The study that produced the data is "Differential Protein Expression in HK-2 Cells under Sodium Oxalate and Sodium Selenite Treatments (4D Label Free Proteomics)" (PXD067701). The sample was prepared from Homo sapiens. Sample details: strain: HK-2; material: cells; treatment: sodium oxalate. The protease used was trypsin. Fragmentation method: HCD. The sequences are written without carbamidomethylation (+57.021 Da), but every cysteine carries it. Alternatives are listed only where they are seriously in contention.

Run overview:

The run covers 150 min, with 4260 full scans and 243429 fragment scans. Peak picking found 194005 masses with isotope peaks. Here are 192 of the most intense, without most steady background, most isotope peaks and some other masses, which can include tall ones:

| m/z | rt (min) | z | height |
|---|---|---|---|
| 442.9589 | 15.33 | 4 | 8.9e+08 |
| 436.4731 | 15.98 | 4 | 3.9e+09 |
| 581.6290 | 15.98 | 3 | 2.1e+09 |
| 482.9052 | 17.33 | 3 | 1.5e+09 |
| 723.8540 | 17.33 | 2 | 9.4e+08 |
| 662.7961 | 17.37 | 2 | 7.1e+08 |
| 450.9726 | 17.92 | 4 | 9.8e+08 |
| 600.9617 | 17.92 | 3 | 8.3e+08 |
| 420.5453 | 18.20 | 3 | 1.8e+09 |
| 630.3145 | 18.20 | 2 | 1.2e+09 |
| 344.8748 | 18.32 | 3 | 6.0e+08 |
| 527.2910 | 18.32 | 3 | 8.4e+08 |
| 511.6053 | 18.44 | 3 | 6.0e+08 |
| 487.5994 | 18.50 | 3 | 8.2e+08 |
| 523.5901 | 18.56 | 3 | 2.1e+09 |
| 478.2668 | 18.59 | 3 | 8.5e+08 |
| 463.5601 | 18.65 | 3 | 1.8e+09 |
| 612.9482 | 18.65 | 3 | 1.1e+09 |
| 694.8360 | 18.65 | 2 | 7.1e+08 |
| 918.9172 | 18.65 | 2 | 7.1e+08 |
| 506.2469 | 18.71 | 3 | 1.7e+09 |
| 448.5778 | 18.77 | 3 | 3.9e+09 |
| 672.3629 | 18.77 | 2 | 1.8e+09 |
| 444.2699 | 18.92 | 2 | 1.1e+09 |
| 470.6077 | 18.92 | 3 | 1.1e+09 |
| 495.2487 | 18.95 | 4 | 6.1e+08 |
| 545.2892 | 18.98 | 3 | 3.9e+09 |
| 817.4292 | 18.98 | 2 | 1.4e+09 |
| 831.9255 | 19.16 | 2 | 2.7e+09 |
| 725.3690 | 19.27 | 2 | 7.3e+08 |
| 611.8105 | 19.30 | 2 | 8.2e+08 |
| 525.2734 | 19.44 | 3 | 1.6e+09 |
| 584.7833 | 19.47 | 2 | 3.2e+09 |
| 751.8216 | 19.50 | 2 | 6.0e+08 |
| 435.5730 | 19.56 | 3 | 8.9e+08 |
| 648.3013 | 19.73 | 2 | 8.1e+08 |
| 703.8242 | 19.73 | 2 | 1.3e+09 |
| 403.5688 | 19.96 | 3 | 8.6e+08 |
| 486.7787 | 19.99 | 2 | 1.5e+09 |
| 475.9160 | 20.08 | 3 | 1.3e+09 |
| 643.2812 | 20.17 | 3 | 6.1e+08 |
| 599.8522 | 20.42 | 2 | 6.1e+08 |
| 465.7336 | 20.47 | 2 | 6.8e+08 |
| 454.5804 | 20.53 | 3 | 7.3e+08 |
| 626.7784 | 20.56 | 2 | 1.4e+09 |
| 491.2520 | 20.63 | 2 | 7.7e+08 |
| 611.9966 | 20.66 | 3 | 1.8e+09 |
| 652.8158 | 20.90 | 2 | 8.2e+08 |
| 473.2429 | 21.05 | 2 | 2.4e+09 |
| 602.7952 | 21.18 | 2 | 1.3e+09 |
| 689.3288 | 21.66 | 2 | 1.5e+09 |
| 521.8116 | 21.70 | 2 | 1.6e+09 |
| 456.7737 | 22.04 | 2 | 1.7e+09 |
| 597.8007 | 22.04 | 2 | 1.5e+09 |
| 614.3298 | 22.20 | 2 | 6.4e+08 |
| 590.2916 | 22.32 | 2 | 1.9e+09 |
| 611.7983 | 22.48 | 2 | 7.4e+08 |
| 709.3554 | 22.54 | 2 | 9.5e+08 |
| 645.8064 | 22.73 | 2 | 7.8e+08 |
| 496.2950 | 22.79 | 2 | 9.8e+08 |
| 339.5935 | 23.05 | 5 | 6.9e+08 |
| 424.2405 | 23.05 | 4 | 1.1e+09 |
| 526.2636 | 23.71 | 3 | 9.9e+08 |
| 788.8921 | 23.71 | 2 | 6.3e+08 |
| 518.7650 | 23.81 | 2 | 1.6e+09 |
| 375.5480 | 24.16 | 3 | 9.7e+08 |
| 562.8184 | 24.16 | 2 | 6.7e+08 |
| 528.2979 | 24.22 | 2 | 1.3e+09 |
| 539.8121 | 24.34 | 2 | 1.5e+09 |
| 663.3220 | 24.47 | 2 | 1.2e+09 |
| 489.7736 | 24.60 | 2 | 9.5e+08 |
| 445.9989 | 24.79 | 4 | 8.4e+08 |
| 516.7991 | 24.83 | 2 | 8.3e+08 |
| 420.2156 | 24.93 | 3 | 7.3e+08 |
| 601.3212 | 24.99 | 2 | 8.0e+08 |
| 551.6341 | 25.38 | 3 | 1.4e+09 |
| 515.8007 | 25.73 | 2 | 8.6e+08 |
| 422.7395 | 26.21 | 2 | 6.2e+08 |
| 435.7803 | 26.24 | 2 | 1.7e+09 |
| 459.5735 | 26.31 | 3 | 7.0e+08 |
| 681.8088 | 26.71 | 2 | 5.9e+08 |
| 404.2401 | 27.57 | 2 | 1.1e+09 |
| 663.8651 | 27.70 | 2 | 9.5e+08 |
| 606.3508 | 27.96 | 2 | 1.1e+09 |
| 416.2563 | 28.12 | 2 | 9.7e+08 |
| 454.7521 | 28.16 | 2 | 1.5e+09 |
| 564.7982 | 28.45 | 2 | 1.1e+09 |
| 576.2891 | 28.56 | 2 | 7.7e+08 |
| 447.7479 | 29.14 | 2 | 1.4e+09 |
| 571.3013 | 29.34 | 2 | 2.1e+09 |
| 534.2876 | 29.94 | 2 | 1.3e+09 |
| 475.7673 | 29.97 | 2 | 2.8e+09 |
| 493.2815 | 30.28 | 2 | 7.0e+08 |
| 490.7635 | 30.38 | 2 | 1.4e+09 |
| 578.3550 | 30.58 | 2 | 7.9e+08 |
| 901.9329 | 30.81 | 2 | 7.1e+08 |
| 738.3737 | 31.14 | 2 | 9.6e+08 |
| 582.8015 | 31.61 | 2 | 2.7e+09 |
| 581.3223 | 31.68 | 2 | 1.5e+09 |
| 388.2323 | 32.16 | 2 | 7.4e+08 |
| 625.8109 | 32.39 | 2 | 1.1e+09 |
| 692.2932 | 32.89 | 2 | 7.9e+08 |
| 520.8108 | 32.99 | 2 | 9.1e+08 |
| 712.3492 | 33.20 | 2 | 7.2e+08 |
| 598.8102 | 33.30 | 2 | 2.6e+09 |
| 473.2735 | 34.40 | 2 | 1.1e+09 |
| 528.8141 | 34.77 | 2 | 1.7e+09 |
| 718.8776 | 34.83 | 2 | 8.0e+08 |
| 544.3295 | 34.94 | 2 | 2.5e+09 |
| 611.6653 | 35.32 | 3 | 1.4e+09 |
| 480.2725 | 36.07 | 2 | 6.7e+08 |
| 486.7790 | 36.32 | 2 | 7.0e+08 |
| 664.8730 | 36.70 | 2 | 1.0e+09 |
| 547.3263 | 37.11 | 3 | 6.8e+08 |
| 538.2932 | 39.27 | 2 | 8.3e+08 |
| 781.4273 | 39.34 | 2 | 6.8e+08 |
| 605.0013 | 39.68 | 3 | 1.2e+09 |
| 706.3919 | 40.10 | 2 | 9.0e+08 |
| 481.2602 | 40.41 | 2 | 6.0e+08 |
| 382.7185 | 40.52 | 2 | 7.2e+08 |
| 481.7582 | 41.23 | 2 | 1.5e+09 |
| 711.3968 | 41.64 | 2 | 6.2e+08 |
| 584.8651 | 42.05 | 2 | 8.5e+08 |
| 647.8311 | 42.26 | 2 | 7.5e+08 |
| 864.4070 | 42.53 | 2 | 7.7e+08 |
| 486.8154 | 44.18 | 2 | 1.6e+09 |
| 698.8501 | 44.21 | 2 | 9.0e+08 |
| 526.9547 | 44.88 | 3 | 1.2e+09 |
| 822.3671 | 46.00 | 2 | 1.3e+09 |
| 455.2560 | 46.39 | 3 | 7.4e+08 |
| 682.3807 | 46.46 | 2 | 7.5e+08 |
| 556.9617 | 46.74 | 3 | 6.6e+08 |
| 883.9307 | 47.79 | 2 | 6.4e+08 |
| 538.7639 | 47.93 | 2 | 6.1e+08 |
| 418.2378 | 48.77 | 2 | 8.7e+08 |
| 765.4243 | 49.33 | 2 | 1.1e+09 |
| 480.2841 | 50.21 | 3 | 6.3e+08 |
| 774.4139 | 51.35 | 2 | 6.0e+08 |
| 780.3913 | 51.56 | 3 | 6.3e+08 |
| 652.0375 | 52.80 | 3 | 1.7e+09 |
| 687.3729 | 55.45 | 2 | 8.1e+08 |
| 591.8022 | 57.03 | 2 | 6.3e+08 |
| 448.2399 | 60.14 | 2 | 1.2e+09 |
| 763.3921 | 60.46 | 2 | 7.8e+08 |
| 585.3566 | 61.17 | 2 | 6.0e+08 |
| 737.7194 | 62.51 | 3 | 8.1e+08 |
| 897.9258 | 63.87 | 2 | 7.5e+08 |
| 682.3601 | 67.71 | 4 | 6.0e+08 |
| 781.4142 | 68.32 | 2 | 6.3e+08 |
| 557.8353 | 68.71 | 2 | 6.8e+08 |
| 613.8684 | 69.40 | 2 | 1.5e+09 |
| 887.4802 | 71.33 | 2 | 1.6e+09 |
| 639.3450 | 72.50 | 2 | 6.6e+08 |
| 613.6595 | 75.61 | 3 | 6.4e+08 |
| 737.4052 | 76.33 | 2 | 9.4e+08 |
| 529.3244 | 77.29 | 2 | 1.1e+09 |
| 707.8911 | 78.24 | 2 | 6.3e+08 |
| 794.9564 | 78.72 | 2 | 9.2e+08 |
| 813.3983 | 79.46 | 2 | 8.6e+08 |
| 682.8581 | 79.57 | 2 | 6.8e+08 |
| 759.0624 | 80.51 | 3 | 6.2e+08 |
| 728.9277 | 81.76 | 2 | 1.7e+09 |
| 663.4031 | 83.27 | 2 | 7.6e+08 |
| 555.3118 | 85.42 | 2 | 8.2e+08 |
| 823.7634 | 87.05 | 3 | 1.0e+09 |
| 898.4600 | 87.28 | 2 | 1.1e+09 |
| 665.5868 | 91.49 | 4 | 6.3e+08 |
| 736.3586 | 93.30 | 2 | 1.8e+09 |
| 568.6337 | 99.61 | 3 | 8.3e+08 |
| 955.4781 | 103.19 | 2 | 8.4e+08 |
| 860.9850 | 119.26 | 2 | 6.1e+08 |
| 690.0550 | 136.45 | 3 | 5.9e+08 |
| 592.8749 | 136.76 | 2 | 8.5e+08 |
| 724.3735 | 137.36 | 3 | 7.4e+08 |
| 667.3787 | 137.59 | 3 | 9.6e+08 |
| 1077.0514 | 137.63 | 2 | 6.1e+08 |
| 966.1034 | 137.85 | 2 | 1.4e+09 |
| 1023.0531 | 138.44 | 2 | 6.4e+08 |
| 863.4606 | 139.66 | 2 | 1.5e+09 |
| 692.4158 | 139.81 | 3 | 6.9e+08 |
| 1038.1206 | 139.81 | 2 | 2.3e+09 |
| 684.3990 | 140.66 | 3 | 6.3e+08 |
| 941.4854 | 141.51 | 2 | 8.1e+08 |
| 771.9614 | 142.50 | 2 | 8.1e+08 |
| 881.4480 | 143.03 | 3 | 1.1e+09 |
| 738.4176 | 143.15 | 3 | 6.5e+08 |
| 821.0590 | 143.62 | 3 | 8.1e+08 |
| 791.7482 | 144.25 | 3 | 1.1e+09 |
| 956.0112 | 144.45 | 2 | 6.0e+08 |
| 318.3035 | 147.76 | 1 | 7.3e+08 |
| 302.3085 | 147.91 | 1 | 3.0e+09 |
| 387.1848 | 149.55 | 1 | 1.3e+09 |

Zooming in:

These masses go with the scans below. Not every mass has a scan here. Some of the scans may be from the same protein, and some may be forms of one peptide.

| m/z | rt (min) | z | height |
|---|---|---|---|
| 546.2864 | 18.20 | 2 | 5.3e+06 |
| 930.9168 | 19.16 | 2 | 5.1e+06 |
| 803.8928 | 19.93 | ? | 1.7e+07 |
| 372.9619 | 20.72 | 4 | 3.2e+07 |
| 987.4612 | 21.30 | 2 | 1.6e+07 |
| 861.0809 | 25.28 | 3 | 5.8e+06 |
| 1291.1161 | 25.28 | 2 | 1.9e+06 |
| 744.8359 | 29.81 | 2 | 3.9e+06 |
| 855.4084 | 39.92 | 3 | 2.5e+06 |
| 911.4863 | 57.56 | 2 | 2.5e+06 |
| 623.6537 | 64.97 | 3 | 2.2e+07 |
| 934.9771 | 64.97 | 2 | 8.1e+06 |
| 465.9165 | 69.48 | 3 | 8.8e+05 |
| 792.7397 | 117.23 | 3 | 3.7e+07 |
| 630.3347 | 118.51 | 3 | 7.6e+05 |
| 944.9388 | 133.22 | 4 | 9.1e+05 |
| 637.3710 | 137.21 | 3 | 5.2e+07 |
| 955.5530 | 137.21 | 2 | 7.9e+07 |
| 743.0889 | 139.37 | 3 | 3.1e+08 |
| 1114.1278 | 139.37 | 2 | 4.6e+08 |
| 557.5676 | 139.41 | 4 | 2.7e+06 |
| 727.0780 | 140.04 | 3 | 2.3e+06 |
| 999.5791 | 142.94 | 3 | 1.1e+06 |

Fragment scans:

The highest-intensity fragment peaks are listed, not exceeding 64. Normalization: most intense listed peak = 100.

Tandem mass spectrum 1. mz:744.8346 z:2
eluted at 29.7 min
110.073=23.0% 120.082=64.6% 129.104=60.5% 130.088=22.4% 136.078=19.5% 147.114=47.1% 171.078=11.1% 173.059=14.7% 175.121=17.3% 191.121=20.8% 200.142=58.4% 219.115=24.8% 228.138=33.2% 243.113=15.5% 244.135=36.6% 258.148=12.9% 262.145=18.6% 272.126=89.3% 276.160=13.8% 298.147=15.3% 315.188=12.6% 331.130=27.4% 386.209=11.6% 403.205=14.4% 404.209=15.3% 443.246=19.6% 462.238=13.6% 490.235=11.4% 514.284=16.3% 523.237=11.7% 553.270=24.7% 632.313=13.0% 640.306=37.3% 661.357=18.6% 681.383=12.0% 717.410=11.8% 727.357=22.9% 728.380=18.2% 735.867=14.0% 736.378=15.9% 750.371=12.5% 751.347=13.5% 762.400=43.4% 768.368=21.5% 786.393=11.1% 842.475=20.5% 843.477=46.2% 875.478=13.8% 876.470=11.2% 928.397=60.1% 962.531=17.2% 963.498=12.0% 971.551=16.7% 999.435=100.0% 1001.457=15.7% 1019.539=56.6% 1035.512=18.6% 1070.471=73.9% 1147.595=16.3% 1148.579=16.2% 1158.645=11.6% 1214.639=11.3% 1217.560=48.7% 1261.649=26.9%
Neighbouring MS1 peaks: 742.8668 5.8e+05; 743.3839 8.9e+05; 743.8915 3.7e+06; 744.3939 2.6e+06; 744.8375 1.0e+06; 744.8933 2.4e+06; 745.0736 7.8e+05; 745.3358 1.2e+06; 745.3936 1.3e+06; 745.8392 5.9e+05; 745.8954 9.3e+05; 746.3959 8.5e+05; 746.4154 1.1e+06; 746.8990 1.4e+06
Peak annotations: {"120.082": "imm F", "129.104": "y1-18", "130.088": "y1-17", "147.114": "y1", "173.059": "b2", "244.135": "a3", "262.145": "y2", "272.126": "b3", "462.238": "a5", "490.235": "b5", "553.270": "y5", "640.306": "y6", "751.347": "y7-17", "768.368": "y7", "928.397": "y8", "999.435": "y9", "1070.471": "y10", "1217.560": "y11"}
Best hit: DGVFAACQSGSFDK (very high, 99%)
Protein: Replication factor C subunit 4 (RFC4, P35249)

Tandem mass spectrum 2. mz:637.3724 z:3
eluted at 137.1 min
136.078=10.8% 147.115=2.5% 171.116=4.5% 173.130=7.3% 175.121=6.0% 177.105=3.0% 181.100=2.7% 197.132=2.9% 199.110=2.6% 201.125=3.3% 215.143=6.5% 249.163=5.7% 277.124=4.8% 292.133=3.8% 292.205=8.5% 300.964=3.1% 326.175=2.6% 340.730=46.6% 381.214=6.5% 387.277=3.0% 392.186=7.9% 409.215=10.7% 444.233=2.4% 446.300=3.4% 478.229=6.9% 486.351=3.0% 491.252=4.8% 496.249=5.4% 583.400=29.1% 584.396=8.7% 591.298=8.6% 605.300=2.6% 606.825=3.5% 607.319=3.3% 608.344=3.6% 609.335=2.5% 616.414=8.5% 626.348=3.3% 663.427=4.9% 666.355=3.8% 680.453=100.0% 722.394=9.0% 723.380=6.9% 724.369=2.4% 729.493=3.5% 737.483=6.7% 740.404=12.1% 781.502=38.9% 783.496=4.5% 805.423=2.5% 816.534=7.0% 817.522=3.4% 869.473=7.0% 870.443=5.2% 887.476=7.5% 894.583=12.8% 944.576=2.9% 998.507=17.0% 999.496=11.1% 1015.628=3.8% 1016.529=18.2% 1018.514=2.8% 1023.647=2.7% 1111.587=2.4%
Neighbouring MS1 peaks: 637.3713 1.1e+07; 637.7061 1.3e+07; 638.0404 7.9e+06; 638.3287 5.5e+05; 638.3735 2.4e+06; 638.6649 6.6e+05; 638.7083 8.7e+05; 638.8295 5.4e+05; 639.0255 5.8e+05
Peak annotations: {"171.116": "int LG", "173.130": "int TV-28", "175.121": "y1", "181.100": "int PT-18", "197.132": "int PV", "199.110": "int PT", "201.125": "int TV", "215.143": "int IT", "277.124": "int FE", "292.205": "y5^2", "340.730": "y6^2", "387.277": "y3", "409.215": "b4-17", "486.351": "y4", "491.252": "int FEIT", "496.249": "b5-17", "583.400": "y5", "608.344": "b6-18", "609.335": "b6-17", "626.348": "b6", "663.427": "y6-17", "666.355": "b7-17", "680.453": "y6", "722.394": "b8-18", "723.380": "b8-17", "740.404": "b8", "781.502": "y7", "869.473": "b9-18", "870.443": "b9-17", "887.476": "b9", "894.583": "y8", "998.507": "b10-18", "999.496": "b10-17", "1016.529": "b10", "1023.647": "y9", "1111.587": "b11-18"}
Best hit: QPTVSLGGFEITPPVVLR (very high, 99%)
Protein: Nucleophosmin (NPM1, P06748)

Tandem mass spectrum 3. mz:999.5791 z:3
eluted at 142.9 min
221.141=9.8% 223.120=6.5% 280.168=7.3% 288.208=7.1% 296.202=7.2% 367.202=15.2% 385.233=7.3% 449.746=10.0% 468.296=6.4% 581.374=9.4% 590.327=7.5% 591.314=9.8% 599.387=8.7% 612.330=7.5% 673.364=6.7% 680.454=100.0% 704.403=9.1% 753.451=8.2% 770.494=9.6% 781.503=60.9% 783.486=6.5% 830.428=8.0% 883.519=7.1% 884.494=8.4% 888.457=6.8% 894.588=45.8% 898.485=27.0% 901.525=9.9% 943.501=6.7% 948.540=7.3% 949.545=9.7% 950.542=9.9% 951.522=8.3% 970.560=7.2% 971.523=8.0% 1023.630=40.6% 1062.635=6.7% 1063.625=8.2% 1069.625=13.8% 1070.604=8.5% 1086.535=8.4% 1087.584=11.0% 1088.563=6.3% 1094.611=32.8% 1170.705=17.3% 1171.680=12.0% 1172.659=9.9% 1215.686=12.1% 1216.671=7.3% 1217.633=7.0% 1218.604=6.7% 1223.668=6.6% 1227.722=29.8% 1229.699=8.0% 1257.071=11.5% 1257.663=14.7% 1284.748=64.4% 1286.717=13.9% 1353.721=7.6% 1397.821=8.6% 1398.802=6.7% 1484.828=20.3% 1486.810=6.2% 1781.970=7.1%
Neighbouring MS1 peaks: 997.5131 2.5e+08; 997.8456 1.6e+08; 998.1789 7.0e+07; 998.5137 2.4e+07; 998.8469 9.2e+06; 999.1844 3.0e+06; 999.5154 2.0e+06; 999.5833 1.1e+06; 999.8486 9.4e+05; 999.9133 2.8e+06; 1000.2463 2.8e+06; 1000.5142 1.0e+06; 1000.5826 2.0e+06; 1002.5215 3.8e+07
Relative to scan 2, this peptide measures about 1086.62 Da heavier. Recurring here: scan 2's y6, y7, y8 and y9.
Peak annotations: {"288.208": "y2", "296.202": "b3-18", "581.374": "b6-18", "599.387": "b6", "680.454": "y6", "753.451": "b7-17", "770.494": "b7", "781.503": "y7", "883.519": "b8-18", "884.494": "b8-17", "894.588": "y8", "901.525": "b8", "970.560": "b9-18", "971.523": "b9-17", "1023.630": "y9", "1069.625": "b10-18", "1070.604": "b10-17", "1170.705": "y10", "1215.686": "b11", "1227.722": "y11", "1284.748": "y12", "1397.821": "y13", "1398.802": "y26^2"}
Best hit: VTLATLK[Carbamyl]MSVQPTVSLGGFEITPPVVLR (high, 90%)
Protein: Nucleophosmin (NPM1, P06748)

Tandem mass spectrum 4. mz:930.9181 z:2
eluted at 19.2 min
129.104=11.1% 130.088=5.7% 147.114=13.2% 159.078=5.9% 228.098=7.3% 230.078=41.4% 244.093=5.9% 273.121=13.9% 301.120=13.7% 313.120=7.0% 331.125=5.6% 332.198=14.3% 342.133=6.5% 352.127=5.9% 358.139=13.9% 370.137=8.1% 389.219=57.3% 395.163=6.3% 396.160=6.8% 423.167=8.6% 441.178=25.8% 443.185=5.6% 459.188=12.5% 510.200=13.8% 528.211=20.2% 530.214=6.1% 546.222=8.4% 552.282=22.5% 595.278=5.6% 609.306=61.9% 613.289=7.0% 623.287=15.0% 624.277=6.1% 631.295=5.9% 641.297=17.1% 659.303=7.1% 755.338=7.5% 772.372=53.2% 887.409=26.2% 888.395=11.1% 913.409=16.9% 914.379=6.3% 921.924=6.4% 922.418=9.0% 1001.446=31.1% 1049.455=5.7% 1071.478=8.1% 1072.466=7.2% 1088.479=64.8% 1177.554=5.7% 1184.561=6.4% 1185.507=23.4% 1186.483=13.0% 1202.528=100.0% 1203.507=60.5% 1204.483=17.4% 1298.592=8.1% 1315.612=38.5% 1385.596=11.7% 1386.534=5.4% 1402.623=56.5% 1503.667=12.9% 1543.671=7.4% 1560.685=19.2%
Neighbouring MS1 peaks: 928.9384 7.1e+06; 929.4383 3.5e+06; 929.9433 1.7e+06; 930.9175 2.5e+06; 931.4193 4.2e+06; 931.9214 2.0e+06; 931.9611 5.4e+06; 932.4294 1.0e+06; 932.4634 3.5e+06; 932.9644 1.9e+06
Peak annotations: {"129.104": "y1-18", "130.088": "y1-17", "147.114": "y1", "159.078": "int GT", "230.078": "b3", "244.093": "int GDA", "273.121": "a4", "301.120": "b4", "332.198": "y3", "358.139": "b5", "389.219": "y4", "441.178": "b6-18", "459.188": "b6", "528.211": "b7-18", "546.222": "b7", "552.282": "y5", "609.306": "y6", "641.297": "b8-18", "659.303": "b8", "755.338": "b9-18", "772.372": "y7", "887.409": "y8", "921.924": "p-18^2", "922.418": "p-18^2+i", "1001.446": "y9", "1088.479": "y10", "1185.507": "y11-17", "1202.528": "y11", "1298.592": "y12-17", "1315.612": "y12", "1385.596": "y13-17", "1402.623": "y13", "1503.667": "y14", "1543.671": "y15-17", "1560.685": "y15"}
Best hit: GGDAGTSLNSNDYGYGGQK (very high, 99%)
Protein: Far upstream element-binding protein 1 (FUBP1, Q96AE4)

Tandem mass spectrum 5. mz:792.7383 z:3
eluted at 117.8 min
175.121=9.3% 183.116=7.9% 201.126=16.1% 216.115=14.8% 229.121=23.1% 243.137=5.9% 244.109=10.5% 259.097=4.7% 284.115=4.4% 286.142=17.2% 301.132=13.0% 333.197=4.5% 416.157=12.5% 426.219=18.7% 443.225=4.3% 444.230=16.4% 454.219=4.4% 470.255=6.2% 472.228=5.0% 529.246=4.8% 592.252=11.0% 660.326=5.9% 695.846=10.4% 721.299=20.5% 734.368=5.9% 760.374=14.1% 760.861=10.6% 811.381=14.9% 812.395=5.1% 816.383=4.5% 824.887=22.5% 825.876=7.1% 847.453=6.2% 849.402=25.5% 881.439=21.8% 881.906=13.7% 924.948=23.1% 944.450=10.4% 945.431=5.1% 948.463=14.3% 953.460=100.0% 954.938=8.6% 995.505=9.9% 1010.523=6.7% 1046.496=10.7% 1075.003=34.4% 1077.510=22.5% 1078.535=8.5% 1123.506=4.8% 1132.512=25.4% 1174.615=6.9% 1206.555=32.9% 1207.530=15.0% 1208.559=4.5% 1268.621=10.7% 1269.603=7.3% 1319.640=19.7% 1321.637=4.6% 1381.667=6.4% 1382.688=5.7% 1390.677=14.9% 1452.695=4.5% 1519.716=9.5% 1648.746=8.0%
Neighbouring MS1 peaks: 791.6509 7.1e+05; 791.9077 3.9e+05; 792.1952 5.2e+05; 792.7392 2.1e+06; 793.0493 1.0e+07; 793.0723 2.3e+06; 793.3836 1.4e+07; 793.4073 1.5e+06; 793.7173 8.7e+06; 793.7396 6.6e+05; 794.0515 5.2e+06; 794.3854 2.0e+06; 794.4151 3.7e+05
Peak annotations: {"175.121": "y1", "660.326": "y10^2", "825.876": "y13^2", "948.463": "y7", "1077.510": "y8", "1206.555": "y9", "1319.640": "y10"}
Best hit: LILDISADSEIEEN[Deamidated]MVEWLR (moderate, 80%)
Protein: Cullin-5 (CUL5, Q93034), if the peptide is right

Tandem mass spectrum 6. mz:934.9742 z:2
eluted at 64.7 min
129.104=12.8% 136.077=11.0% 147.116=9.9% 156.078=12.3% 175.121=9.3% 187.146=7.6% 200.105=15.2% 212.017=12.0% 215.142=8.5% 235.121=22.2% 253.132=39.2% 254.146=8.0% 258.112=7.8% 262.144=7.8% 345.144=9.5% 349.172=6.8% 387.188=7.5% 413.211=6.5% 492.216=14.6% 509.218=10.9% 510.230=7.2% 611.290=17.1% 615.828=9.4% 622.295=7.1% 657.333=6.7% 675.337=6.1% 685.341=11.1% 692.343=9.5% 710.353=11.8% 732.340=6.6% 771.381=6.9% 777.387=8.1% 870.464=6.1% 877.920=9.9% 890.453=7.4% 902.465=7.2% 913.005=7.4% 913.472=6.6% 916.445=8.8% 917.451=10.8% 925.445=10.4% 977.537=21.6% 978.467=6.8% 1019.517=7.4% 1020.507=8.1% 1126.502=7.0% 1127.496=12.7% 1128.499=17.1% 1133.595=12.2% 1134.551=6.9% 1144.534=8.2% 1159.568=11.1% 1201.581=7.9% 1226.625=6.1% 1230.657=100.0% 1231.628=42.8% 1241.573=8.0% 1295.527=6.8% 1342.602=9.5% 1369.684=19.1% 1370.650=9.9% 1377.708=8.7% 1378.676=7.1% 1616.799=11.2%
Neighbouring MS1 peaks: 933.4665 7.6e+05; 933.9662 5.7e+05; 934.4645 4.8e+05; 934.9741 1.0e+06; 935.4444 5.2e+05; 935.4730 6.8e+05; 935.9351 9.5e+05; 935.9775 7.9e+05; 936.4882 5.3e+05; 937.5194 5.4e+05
Peak annotations: {"129.104": "y1-18", "147.116": "y1", "187.146": "a2", "215.142": "b2", "254.146": "b3-18", "685.341": "y13^2", "916.445": "y8", "1144.534": "y10", "1201.581": "y11", "1369.684": "y13"}
Best hit: ITGLDPAGPMFEGADIHK (high, 90%)
Protein: Endothelial lipase (LIPG, Q9Y5X9)

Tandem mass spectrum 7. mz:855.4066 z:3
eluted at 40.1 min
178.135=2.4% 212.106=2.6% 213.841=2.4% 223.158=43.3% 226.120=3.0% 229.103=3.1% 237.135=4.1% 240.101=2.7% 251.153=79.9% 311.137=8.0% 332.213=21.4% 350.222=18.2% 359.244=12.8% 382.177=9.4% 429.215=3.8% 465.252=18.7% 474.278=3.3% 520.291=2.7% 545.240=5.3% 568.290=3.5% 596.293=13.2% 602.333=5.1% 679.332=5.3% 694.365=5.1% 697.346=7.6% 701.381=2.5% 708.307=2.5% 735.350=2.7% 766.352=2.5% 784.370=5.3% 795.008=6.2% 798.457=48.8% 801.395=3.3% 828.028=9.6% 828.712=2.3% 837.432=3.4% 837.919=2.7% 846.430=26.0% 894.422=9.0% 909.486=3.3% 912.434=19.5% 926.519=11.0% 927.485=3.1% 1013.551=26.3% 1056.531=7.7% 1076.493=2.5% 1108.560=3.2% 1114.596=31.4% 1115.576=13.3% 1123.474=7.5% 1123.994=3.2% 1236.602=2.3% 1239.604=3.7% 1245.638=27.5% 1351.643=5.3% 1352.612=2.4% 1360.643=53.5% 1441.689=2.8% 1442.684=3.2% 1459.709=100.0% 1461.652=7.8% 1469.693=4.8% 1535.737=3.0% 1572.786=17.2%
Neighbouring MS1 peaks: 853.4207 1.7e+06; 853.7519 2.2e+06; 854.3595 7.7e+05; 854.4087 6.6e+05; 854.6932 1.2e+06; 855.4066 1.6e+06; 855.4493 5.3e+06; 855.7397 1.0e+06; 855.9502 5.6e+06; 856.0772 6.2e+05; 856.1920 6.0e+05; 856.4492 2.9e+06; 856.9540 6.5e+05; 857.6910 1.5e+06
Peak annotations: {"212.106": "a2", "240.101": "b2", "311.137": "b3", "382.177": "b4", "429.215": "y4", "545.240": "b5", "694.365": "y7", "708.307": "b6", "735.350": "y14^2", "1056.531": "y10", "1469.693": "y14"}
Best hit: [Gln->pyro-Glu]-QQAAYYAQTSPQGMPQHPPAPQGQ (high, 90%)
Protein: Far upstream element-binding protein 1 (FUBP1, Q96AE4)

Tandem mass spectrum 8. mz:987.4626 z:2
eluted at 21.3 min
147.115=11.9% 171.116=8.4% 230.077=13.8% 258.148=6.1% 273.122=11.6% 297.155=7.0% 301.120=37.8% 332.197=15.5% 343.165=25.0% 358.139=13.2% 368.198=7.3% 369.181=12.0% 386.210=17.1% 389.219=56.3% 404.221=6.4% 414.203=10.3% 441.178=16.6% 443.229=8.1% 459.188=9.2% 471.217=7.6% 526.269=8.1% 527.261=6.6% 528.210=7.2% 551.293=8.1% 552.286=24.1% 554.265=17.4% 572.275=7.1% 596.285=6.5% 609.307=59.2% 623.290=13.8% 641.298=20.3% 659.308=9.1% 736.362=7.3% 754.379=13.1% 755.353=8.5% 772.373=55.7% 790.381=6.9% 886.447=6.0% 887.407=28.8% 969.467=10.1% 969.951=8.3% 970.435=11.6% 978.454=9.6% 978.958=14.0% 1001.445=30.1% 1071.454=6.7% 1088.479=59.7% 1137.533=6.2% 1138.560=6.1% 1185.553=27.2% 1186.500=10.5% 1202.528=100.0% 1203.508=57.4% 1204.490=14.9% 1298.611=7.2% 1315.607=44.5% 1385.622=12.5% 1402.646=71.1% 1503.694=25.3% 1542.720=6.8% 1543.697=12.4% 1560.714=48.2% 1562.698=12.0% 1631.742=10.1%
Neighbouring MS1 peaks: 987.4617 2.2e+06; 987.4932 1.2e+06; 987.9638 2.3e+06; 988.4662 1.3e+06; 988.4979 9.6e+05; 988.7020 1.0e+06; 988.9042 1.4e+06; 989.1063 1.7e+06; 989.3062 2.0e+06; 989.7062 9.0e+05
Compared with scan 4, this peptide measures about 113.09 Da heavier. Shared peaks include that scan's y7, y8, y9, y10, y12, y13, y14 and y15. Moved by the same mass: that scan's b3 to 343.165 (b4 here), b4 to 414.203 (b5 here), b6 to 572.275 (b7 here), b7 to 659.308 (b8 here).
Peak annotations: {"147.115": "y1", "171.116": "b2", "258.148": "y2-17", "301.120": "int GGDA", "332.197": "y3", "343.165": "b4", "386.210": "a5", "389.219": "y4", "414.203": "b5", "552.286": "y5", "554.265": "b7-18", "572.275": "b7", "609.307": "y6", "641.298": "b8-18", "659.308": "b8", "754.379": "b9-18", "772.373": "y7", "887.407": "y8", "978.454": "p-18^2", "978.958": "p-18^2+i", "1001.445": "y9", "1071.454": "y10-17", "1088.479": "y10", "1315.607": "y12", "1385.622": "y13-17", "1402.646": "y13", "1503.694": "y14", "1543.697": "y15-17", "1560.714": "y15", "1631.742": "y16"}
Best hit: IGGDAGTSLNSNDYGYGGQK (very high, 99%)
Protein: Far upstream element-binding protein 1 (FUBP1, Q96AE4)

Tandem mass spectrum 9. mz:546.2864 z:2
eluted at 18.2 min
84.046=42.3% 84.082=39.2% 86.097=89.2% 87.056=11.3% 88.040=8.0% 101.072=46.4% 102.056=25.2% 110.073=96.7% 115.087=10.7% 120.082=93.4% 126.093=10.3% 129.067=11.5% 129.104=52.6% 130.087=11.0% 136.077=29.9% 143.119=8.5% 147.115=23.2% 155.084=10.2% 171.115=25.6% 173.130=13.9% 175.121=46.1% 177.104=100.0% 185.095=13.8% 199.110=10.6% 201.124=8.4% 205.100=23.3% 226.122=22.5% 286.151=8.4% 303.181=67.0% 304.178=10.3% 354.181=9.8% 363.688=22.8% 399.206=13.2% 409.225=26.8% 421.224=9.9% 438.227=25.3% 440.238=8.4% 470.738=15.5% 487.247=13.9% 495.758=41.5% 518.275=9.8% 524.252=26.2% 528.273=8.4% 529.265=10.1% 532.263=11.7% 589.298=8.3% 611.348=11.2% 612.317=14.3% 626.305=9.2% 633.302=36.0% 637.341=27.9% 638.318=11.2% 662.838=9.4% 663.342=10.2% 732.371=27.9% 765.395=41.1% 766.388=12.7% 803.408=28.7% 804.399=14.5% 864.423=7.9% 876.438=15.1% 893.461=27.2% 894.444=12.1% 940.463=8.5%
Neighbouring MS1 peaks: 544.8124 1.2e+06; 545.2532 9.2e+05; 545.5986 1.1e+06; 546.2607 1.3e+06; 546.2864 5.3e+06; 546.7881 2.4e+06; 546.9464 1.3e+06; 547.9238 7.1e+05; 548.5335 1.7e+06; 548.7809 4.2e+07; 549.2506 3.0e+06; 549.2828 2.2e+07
Peak annotations: {"84.046": "imm Q-17", "86.097": "imm L/I", "88.040": "imm D", "101.072": "imm Q", "136.077": "imm Y", "171.115": "a2", "175.121": "y1", "199.110": "b2", "354.181": "int PQQ", "409.225": "y3", "438.227": "y7-18^2", "487.247": "y8-17^2", "495.758": "y8^2", "524.252": "y4", "637.341": "y5", "765.395": "y6", "876.438": "y7-17", "893.461": "y7"}
Best hit: TPQQIDYAR (very high, 99%)
Protein: Far upstream element-binding protein 1 (FUBP1, Q96AE4)

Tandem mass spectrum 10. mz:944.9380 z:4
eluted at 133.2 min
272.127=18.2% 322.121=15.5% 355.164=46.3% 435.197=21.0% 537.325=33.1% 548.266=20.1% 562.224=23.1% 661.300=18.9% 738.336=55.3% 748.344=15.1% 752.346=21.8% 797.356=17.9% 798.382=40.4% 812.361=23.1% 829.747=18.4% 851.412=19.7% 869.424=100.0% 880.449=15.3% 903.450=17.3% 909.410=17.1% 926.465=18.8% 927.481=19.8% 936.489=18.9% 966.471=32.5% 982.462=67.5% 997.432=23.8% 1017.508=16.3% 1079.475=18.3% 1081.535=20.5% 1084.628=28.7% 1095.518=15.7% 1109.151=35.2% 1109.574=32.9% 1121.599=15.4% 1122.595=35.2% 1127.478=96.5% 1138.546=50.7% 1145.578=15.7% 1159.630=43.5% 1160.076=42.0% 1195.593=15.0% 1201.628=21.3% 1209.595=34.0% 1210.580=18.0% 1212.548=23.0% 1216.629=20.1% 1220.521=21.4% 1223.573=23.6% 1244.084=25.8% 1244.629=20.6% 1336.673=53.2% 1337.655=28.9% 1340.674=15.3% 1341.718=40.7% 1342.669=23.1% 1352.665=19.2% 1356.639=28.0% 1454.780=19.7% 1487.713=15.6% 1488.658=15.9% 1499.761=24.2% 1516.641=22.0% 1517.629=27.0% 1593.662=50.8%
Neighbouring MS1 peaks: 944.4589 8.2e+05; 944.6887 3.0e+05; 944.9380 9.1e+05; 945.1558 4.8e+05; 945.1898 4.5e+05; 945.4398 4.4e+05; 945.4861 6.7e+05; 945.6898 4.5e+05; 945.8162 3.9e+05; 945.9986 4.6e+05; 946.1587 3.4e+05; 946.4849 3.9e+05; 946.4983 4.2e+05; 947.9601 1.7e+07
Peak annotations: {"355.164": "int PEQ", "435.197": "y7^2", "548.266": "b10^2", "738.336": "y6", "797.356": "y13^2", "798.382": "b7", "851.412": "b8-18", "869.424": "b8", "966.471": "b9", "982.462": "y8", "997.432": "y17^2", "1079.475": "y9-18", "1095.518": "b10", "1127.478": "y19^2", "1220.521": "y20^2", "1223.573": "b11", "1336.673": "b12"}
Best hit: ELHGDFVAPEQLWPYGEDVPFHDDLMPSYDEK selected as M+1 (moderate, 75%) / ELHGDFVAPEQ[Deamidated]LWPYGEDVPFHDDLMPSYDEK (very low, 10%)
Either deamidation, or the instrument picked a heavier isotope.
Protein: Protein O-mannose kinase (POMK, Q9H5K3)

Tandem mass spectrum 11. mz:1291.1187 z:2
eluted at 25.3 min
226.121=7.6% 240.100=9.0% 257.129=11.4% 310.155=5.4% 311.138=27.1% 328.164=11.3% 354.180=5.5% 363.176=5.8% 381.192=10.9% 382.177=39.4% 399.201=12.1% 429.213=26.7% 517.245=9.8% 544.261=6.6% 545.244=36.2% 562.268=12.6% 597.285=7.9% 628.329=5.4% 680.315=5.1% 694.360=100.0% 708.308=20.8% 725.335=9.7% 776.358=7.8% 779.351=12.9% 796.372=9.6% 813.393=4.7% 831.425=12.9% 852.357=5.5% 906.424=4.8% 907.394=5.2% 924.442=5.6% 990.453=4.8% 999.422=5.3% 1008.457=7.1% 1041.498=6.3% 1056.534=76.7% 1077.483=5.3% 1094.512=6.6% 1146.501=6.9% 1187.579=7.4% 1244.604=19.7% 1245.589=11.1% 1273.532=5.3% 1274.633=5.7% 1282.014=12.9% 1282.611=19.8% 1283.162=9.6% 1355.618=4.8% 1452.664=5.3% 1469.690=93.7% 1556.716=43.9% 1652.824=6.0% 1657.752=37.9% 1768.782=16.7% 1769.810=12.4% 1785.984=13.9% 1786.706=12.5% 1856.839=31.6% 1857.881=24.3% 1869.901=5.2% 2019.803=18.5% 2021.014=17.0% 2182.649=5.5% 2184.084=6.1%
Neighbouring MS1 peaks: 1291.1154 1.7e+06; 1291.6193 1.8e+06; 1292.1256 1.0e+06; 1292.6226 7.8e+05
Relative to scan 7, this peptide measures about 17.02 Da heavier. The peaks in common include scan 7's y4, y7, y10 and y14. Moved by the same mass: that scan's b2 to 257.129, b3 to 328.164, b4 to 399.201, b5 to 562.268, b6 to 725.335.
Peak annotations: {"226.121": "int PQ", "240.100": "b2-17", "257.129": "b2", "310.155": "b3-18", "311.138": "b3-17", "328.164": "b3", "354.180": "int APQG", "381.192": "b4-18", "382.177": "b4-17", "399.201": "b4", "429.213": "y4", "544.261": "b5-18", "545.244": "b5-17", "562.268": "b5", "628.329": "int PQHPPA", "694.360": "y7", "708.308": "b6-17", "725.335": "b6", "779.351": "b7-17", "796.372": "b7", "831.425": "y8", "906.424": "b8-18", "907.394": "b8-17", "924.442": "b8", "1008.457": "b9-17", "1041.498": "b19^2", "1056.534": "y10", "1094.512": "b10-18", "1187.579": "y11", "1244.604": "y12", "1282.611": "p-17^2", "1355.618": "y13-17", "1452.664": "y14-17", "1469.690": "y14", "1556.716": "y15", "1657.752": "y16", "1768.782": "y17-17"}
Best hit: QQAAYYAQTSPQGMPQHPPAPQGQ (very high, 99%)
Protein: Far upstream element-binding protein 1 (FUBP1, Q96AE4)

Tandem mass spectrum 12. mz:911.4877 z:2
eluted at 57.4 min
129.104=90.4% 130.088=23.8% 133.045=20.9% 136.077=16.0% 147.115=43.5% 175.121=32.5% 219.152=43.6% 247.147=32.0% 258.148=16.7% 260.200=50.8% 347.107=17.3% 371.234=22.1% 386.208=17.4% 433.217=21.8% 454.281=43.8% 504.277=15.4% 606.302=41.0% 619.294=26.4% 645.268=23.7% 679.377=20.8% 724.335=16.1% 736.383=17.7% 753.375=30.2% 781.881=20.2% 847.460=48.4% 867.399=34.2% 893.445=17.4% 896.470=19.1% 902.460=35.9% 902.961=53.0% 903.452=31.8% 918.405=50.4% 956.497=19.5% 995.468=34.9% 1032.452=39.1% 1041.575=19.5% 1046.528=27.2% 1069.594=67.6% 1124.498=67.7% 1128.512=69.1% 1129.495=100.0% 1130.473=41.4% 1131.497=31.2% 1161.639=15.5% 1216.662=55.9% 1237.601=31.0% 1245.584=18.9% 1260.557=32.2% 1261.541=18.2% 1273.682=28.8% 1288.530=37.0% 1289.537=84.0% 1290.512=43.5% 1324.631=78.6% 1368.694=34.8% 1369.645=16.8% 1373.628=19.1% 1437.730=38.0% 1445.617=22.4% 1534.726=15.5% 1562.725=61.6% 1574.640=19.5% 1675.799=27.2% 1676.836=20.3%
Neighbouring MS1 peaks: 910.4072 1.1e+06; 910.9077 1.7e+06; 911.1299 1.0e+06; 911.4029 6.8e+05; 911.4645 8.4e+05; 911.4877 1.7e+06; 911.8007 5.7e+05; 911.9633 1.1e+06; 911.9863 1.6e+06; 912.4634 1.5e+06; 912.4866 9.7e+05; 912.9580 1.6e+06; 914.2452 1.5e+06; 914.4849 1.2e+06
Peak annotations: {"129.104": "y1-18", "130.088": "y1-17", "133.045": "imm C(cam)", "136.077": "imm Y", "147.115": "y1", "260.200": "y2", "347.107": "int GCE", "371.234": "y3-18", "454.281": "b4", "606.302": "y5", "679.377": "b6", "753.375": "y6", "781.881": "b13^2", "902.460": "p-18^2", "902.961": "p-17^2", "956.497": "b8", "1069.594": "b9", "1216.662": "b10", "1273.682": "b11", "1368.694": "y11", "1562.725": "b13", "1675.799": "b14"}
Best hit: SPLRPQNYLFGCELK (high, 90%)
Protein: Nucleophosmin (NPM1, P06748)

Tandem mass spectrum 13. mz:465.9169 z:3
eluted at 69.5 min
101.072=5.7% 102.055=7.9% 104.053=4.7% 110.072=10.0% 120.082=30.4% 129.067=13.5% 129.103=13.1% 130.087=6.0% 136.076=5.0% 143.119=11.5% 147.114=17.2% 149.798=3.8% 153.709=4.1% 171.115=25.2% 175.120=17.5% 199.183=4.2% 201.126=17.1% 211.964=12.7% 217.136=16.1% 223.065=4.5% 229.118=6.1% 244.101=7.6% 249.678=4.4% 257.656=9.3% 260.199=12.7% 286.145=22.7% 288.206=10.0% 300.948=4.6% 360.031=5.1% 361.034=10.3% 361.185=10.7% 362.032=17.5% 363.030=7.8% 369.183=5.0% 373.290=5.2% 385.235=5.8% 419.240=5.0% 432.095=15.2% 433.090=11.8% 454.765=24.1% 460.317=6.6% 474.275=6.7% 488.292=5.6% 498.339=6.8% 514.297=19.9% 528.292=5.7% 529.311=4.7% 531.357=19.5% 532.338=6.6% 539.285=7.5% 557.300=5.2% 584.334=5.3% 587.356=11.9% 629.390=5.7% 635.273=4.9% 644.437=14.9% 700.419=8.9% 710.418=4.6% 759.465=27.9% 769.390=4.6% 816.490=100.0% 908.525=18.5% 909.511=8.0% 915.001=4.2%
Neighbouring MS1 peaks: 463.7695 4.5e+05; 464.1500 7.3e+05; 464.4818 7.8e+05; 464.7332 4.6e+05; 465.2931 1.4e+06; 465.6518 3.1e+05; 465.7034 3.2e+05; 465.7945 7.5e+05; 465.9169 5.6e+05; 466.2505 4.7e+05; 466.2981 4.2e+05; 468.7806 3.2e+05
Peak annotations: {"101.072": "a2", "110.072": "imm H", "120.082": "imm F", "129.067": "b2", "175.120": "y1", "288.206": "y2", "454.765": "y7^2", "528.292": "y8^2", "710.418": "y5", "908.525": "y7"}
Best hit: AGDPFPTVHWLR (very high, 99%)
Protein: Myosin light chain kinase, smooth muscle (MYLK, Q15746)

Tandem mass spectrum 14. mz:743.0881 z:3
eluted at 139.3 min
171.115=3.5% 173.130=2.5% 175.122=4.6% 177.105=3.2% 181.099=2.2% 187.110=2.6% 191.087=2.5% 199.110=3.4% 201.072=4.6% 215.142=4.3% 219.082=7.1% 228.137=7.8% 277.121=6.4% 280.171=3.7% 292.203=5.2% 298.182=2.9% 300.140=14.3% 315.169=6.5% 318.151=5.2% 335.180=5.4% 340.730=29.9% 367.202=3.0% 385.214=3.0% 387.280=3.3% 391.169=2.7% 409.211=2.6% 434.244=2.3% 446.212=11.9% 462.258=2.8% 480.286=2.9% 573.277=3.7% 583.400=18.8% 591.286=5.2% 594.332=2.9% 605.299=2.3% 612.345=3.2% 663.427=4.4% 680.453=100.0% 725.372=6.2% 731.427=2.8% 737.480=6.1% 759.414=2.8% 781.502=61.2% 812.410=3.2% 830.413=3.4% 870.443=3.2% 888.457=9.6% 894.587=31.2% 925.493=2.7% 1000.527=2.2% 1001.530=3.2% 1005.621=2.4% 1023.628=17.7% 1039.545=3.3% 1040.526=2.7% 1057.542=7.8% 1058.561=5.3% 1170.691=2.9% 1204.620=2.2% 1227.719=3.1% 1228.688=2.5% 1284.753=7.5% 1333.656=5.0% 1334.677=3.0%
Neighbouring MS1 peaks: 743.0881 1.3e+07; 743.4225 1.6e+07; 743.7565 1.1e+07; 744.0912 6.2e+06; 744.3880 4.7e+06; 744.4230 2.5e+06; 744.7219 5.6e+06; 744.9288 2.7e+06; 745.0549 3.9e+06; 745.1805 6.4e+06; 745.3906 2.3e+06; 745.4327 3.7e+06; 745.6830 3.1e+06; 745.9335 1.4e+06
Relative to scan 2, this peptide measures about 317.15 Da heavier. Recurring here: that scan's y3, y5, y5^2, y6, y6^2, y7, y8 and y9. Shifted by that mass: scan 2's b8 to 1057.542 (b11 here), b9 to 1204.620 (b12 here), b10 to 1333.656 (b13 here).
Peak annotations: {"171.115": "int LG", "175.122": "y1", "181.099": "int PT-18", "187.110": "int SV", "191.087": "a2", "199.110": "int PT", "201.072": "b2-18", "215.142": "int IT", "219.082": "b2", "228.137": "int VQ", "277.121": "int FE", "280.171": "int PTV-18", "292.203": "y5^2", "298.182": "int PTV", "300.140": "b3-18", "315.169": "int SVQ", "318.151": "b3", "340.730": "y6^2", "385.214": "int PTVS", "387.280": "y3", "446.212": "b4", "583.400": "y5", "663.427": "y6-17", "680.453": "y6", "725.372": "b7-18", "781.502": "y7", "812.410": "b8-18", "830.413": "b8", "894.587": "y8", "925.493": "b9-18", "1000.527": "b10", "1005.621": "y9-18", "1023.628": "y9", "1039.545": "b11-18", "1040.526": "b11-17", "1057.542": "b11", "1170.691": "y10", "1204.620": "b12", "1227.719": "y11", "1284.753": "y12", "1333.656": "b13"}
Best hit: MSVQPTVSLGGFEITPPVVLR (very high, 99%)
Protein: Nucleophosmin (NPM1, P06748)

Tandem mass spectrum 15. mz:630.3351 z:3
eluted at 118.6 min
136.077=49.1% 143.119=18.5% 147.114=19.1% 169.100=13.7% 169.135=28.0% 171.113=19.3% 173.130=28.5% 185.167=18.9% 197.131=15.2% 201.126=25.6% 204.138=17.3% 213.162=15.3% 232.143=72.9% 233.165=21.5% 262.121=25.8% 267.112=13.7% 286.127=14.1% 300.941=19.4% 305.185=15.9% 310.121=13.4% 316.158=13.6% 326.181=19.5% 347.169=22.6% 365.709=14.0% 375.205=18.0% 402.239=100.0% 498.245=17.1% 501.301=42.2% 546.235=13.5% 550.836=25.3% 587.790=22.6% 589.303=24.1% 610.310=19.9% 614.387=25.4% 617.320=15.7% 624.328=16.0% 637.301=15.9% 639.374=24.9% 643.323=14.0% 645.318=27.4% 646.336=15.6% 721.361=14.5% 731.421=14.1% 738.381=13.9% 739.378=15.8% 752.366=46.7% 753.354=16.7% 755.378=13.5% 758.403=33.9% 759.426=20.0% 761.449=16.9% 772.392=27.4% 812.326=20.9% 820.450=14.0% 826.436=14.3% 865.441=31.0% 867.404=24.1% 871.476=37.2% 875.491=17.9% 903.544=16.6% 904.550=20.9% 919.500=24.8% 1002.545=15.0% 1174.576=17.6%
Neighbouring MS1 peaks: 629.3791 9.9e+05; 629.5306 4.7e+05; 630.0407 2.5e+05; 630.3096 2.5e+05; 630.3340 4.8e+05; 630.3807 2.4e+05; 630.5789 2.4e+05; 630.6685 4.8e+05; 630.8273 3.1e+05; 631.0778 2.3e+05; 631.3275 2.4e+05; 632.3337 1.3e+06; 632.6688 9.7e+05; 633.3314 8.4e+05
Peak annotations: {"147.114": "y1", "204.138": "y2", "286.127": "b3", "305.185": "y3", "375.205": "int NFI", "402.239": "y4", "501.301": "y5", "610.310": "b7", "614.387": "y6", "624.328": "p-18^3", "761.449": "y7", "867.404": "b9", "875.491": "y8"}
Best hit: MGPPGGLQEFNFIVPTGK (very high, 99%)
Protein: Far upstream element-binding protein 1 (FUBP1, Q96AE4)

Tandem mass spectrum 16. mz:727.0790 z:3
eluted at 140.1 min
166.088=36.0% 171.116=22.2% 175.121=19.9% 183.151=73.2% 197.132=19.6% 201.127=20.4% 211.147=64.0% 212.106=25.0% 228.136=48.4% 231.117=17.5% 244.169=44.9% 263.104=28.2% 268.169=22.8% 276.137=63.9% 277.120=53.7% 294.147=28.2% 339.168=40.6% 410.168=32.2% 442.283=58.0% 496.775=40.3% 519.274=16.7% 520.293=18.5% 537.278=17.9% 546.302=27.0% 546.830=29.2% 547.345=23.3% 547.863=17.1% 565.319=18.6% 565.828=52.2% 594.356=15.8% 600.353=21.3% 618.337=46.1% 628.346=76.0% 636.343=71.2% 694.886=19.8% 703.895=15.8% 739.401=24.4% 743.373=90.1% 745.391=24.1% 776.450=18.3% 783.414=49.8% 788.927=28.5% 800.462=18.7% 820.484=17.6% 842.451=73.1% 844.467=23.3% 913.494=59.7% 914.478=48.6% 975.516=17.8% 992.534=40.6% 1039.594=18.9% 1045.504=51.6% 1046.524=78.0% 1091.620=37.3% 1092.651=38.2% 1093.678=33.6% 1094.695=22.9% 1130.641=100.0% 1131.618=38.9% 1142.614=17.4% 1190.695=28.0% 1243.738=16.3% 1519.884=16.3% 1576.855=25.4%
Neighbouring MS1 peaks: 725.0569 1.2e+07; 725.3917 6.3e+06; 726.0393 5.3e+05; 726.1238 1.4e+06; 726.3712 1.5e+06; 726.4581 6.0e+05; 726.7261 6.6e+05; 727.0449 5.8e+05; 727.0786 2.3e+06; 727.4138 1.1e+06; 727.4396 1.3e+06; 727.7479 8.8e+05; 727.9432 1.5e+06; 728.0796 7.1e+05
Peak annotations: {"166.088": "y1", "197.132": "b2", "276.137": "y2-18", "277.120": "y2-17", "294.147": "y2", "496.775": "b9^2", "546.302": "b10^2", "694.886": "b13-18^2", "788.927": "b15^2", "975.516": "b9-17", "992.534": "b9", "1091.620": "b10", "1190.695": "b11", "1576.855": "b15"}
Best hit: VPFIHVGNQVVSELGPIVQF (high, 90%)
Protein: Metaxin-2 (MTX2, O75431)

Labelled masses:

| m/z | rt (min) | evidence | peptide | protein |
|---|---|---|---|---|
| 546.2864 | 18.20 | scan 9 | TPQQIDYAR | FUBP1 |
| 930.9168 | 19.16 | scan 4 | GGDAGTSLNSNDYGYGGQK | FUBP1 |
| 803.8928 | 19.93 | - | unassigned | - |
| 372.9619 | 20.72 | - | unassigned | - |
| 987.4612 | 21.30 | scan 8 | IGGDAGTSLNSNDYGYGGQK | FUBP1 |
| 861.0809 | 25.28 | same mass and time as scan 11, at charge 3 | QQAAYYAQTSPQGMPQHPPAPQGQ | FUBP1 |
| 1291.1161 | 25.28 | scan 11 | QQAAYYAQTSPQGMPQHPPAPQGQ | FUBP1 |
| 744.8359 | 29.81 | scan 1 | DGVFAACQSGSFDK | RFC4 |
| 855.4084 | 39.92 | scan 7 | [Gln->pyro-Glu]-QQAAYYAQTSPQGMPQHPPAPQGQ | FUBP1 |
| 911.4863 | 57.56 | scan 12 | SPLRPQNYLFGCELK | NPM1 |
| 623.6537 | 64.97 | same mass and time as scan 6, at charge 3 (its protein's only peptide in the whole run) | ITGLDPAGPMFEGADIHK | LIPG (rests on one peptide) |
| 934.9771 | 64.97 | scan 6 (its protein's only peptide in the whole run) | ITGLDPAGPMFEGADIHK | LIPG (rests on one peptide) |
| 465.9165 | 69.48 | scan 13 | AGDPFPTVHWLR | MYLK |
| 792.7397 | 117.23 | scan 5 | LILDISADSEIEEN[Deamidated]MVEWLR (uncertain) | CUL5, if the peptide is right |
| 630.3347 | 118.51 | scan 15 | MGPPGGLQEFNFIVPTGK | FUBP1 |
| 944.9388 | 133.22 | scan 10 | ELHGDFVAPEQLWPYGEDVPFHDDLMPSYDEK selected as M+1 (uncertain) | POMK |
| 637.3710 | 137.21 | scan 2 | QPTVSLGGFEITPPVVLR | NPM1 |
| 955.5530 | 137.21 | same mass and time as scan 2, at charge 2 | QPTVSLGGFEITPPVVLR | NPM1 |
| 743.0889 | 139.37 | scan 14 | MSVQPTVSLGGFEITPPVVLR | NPM1 |
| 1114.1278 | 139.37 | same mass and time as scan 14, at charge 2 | MSVQPTVSLGGFEITPPVVLR | NPM1 |
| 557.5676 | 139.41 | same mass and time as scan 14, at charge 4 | MSVQPTVSLGGFEITPPVVLR | NPM1 |
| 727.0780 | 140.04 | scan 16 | VPFIHVGNQVVSELGPIVQF | MTX2 |
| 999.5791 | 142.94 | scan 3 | VTLATLK[Carbamyl]MSVQPTVSLGGFEITPPVVLR | NPM1 |

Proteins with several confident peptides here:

- Scans 2, 3, 12 and 14: 4 peptides of Nucleophosmin (NPM1, P06748). These scans cover residues 10-24 and 74-101 of its 294 residues.
- Scans 4, 7, 8, 9, 11 and 15: 5 peptides of Far upstream element-binding protein 1 (FUBP1, Q96AE4). These scans cover residues 45-64, 370-387, 432-440 and 621-644 of its 644 residues.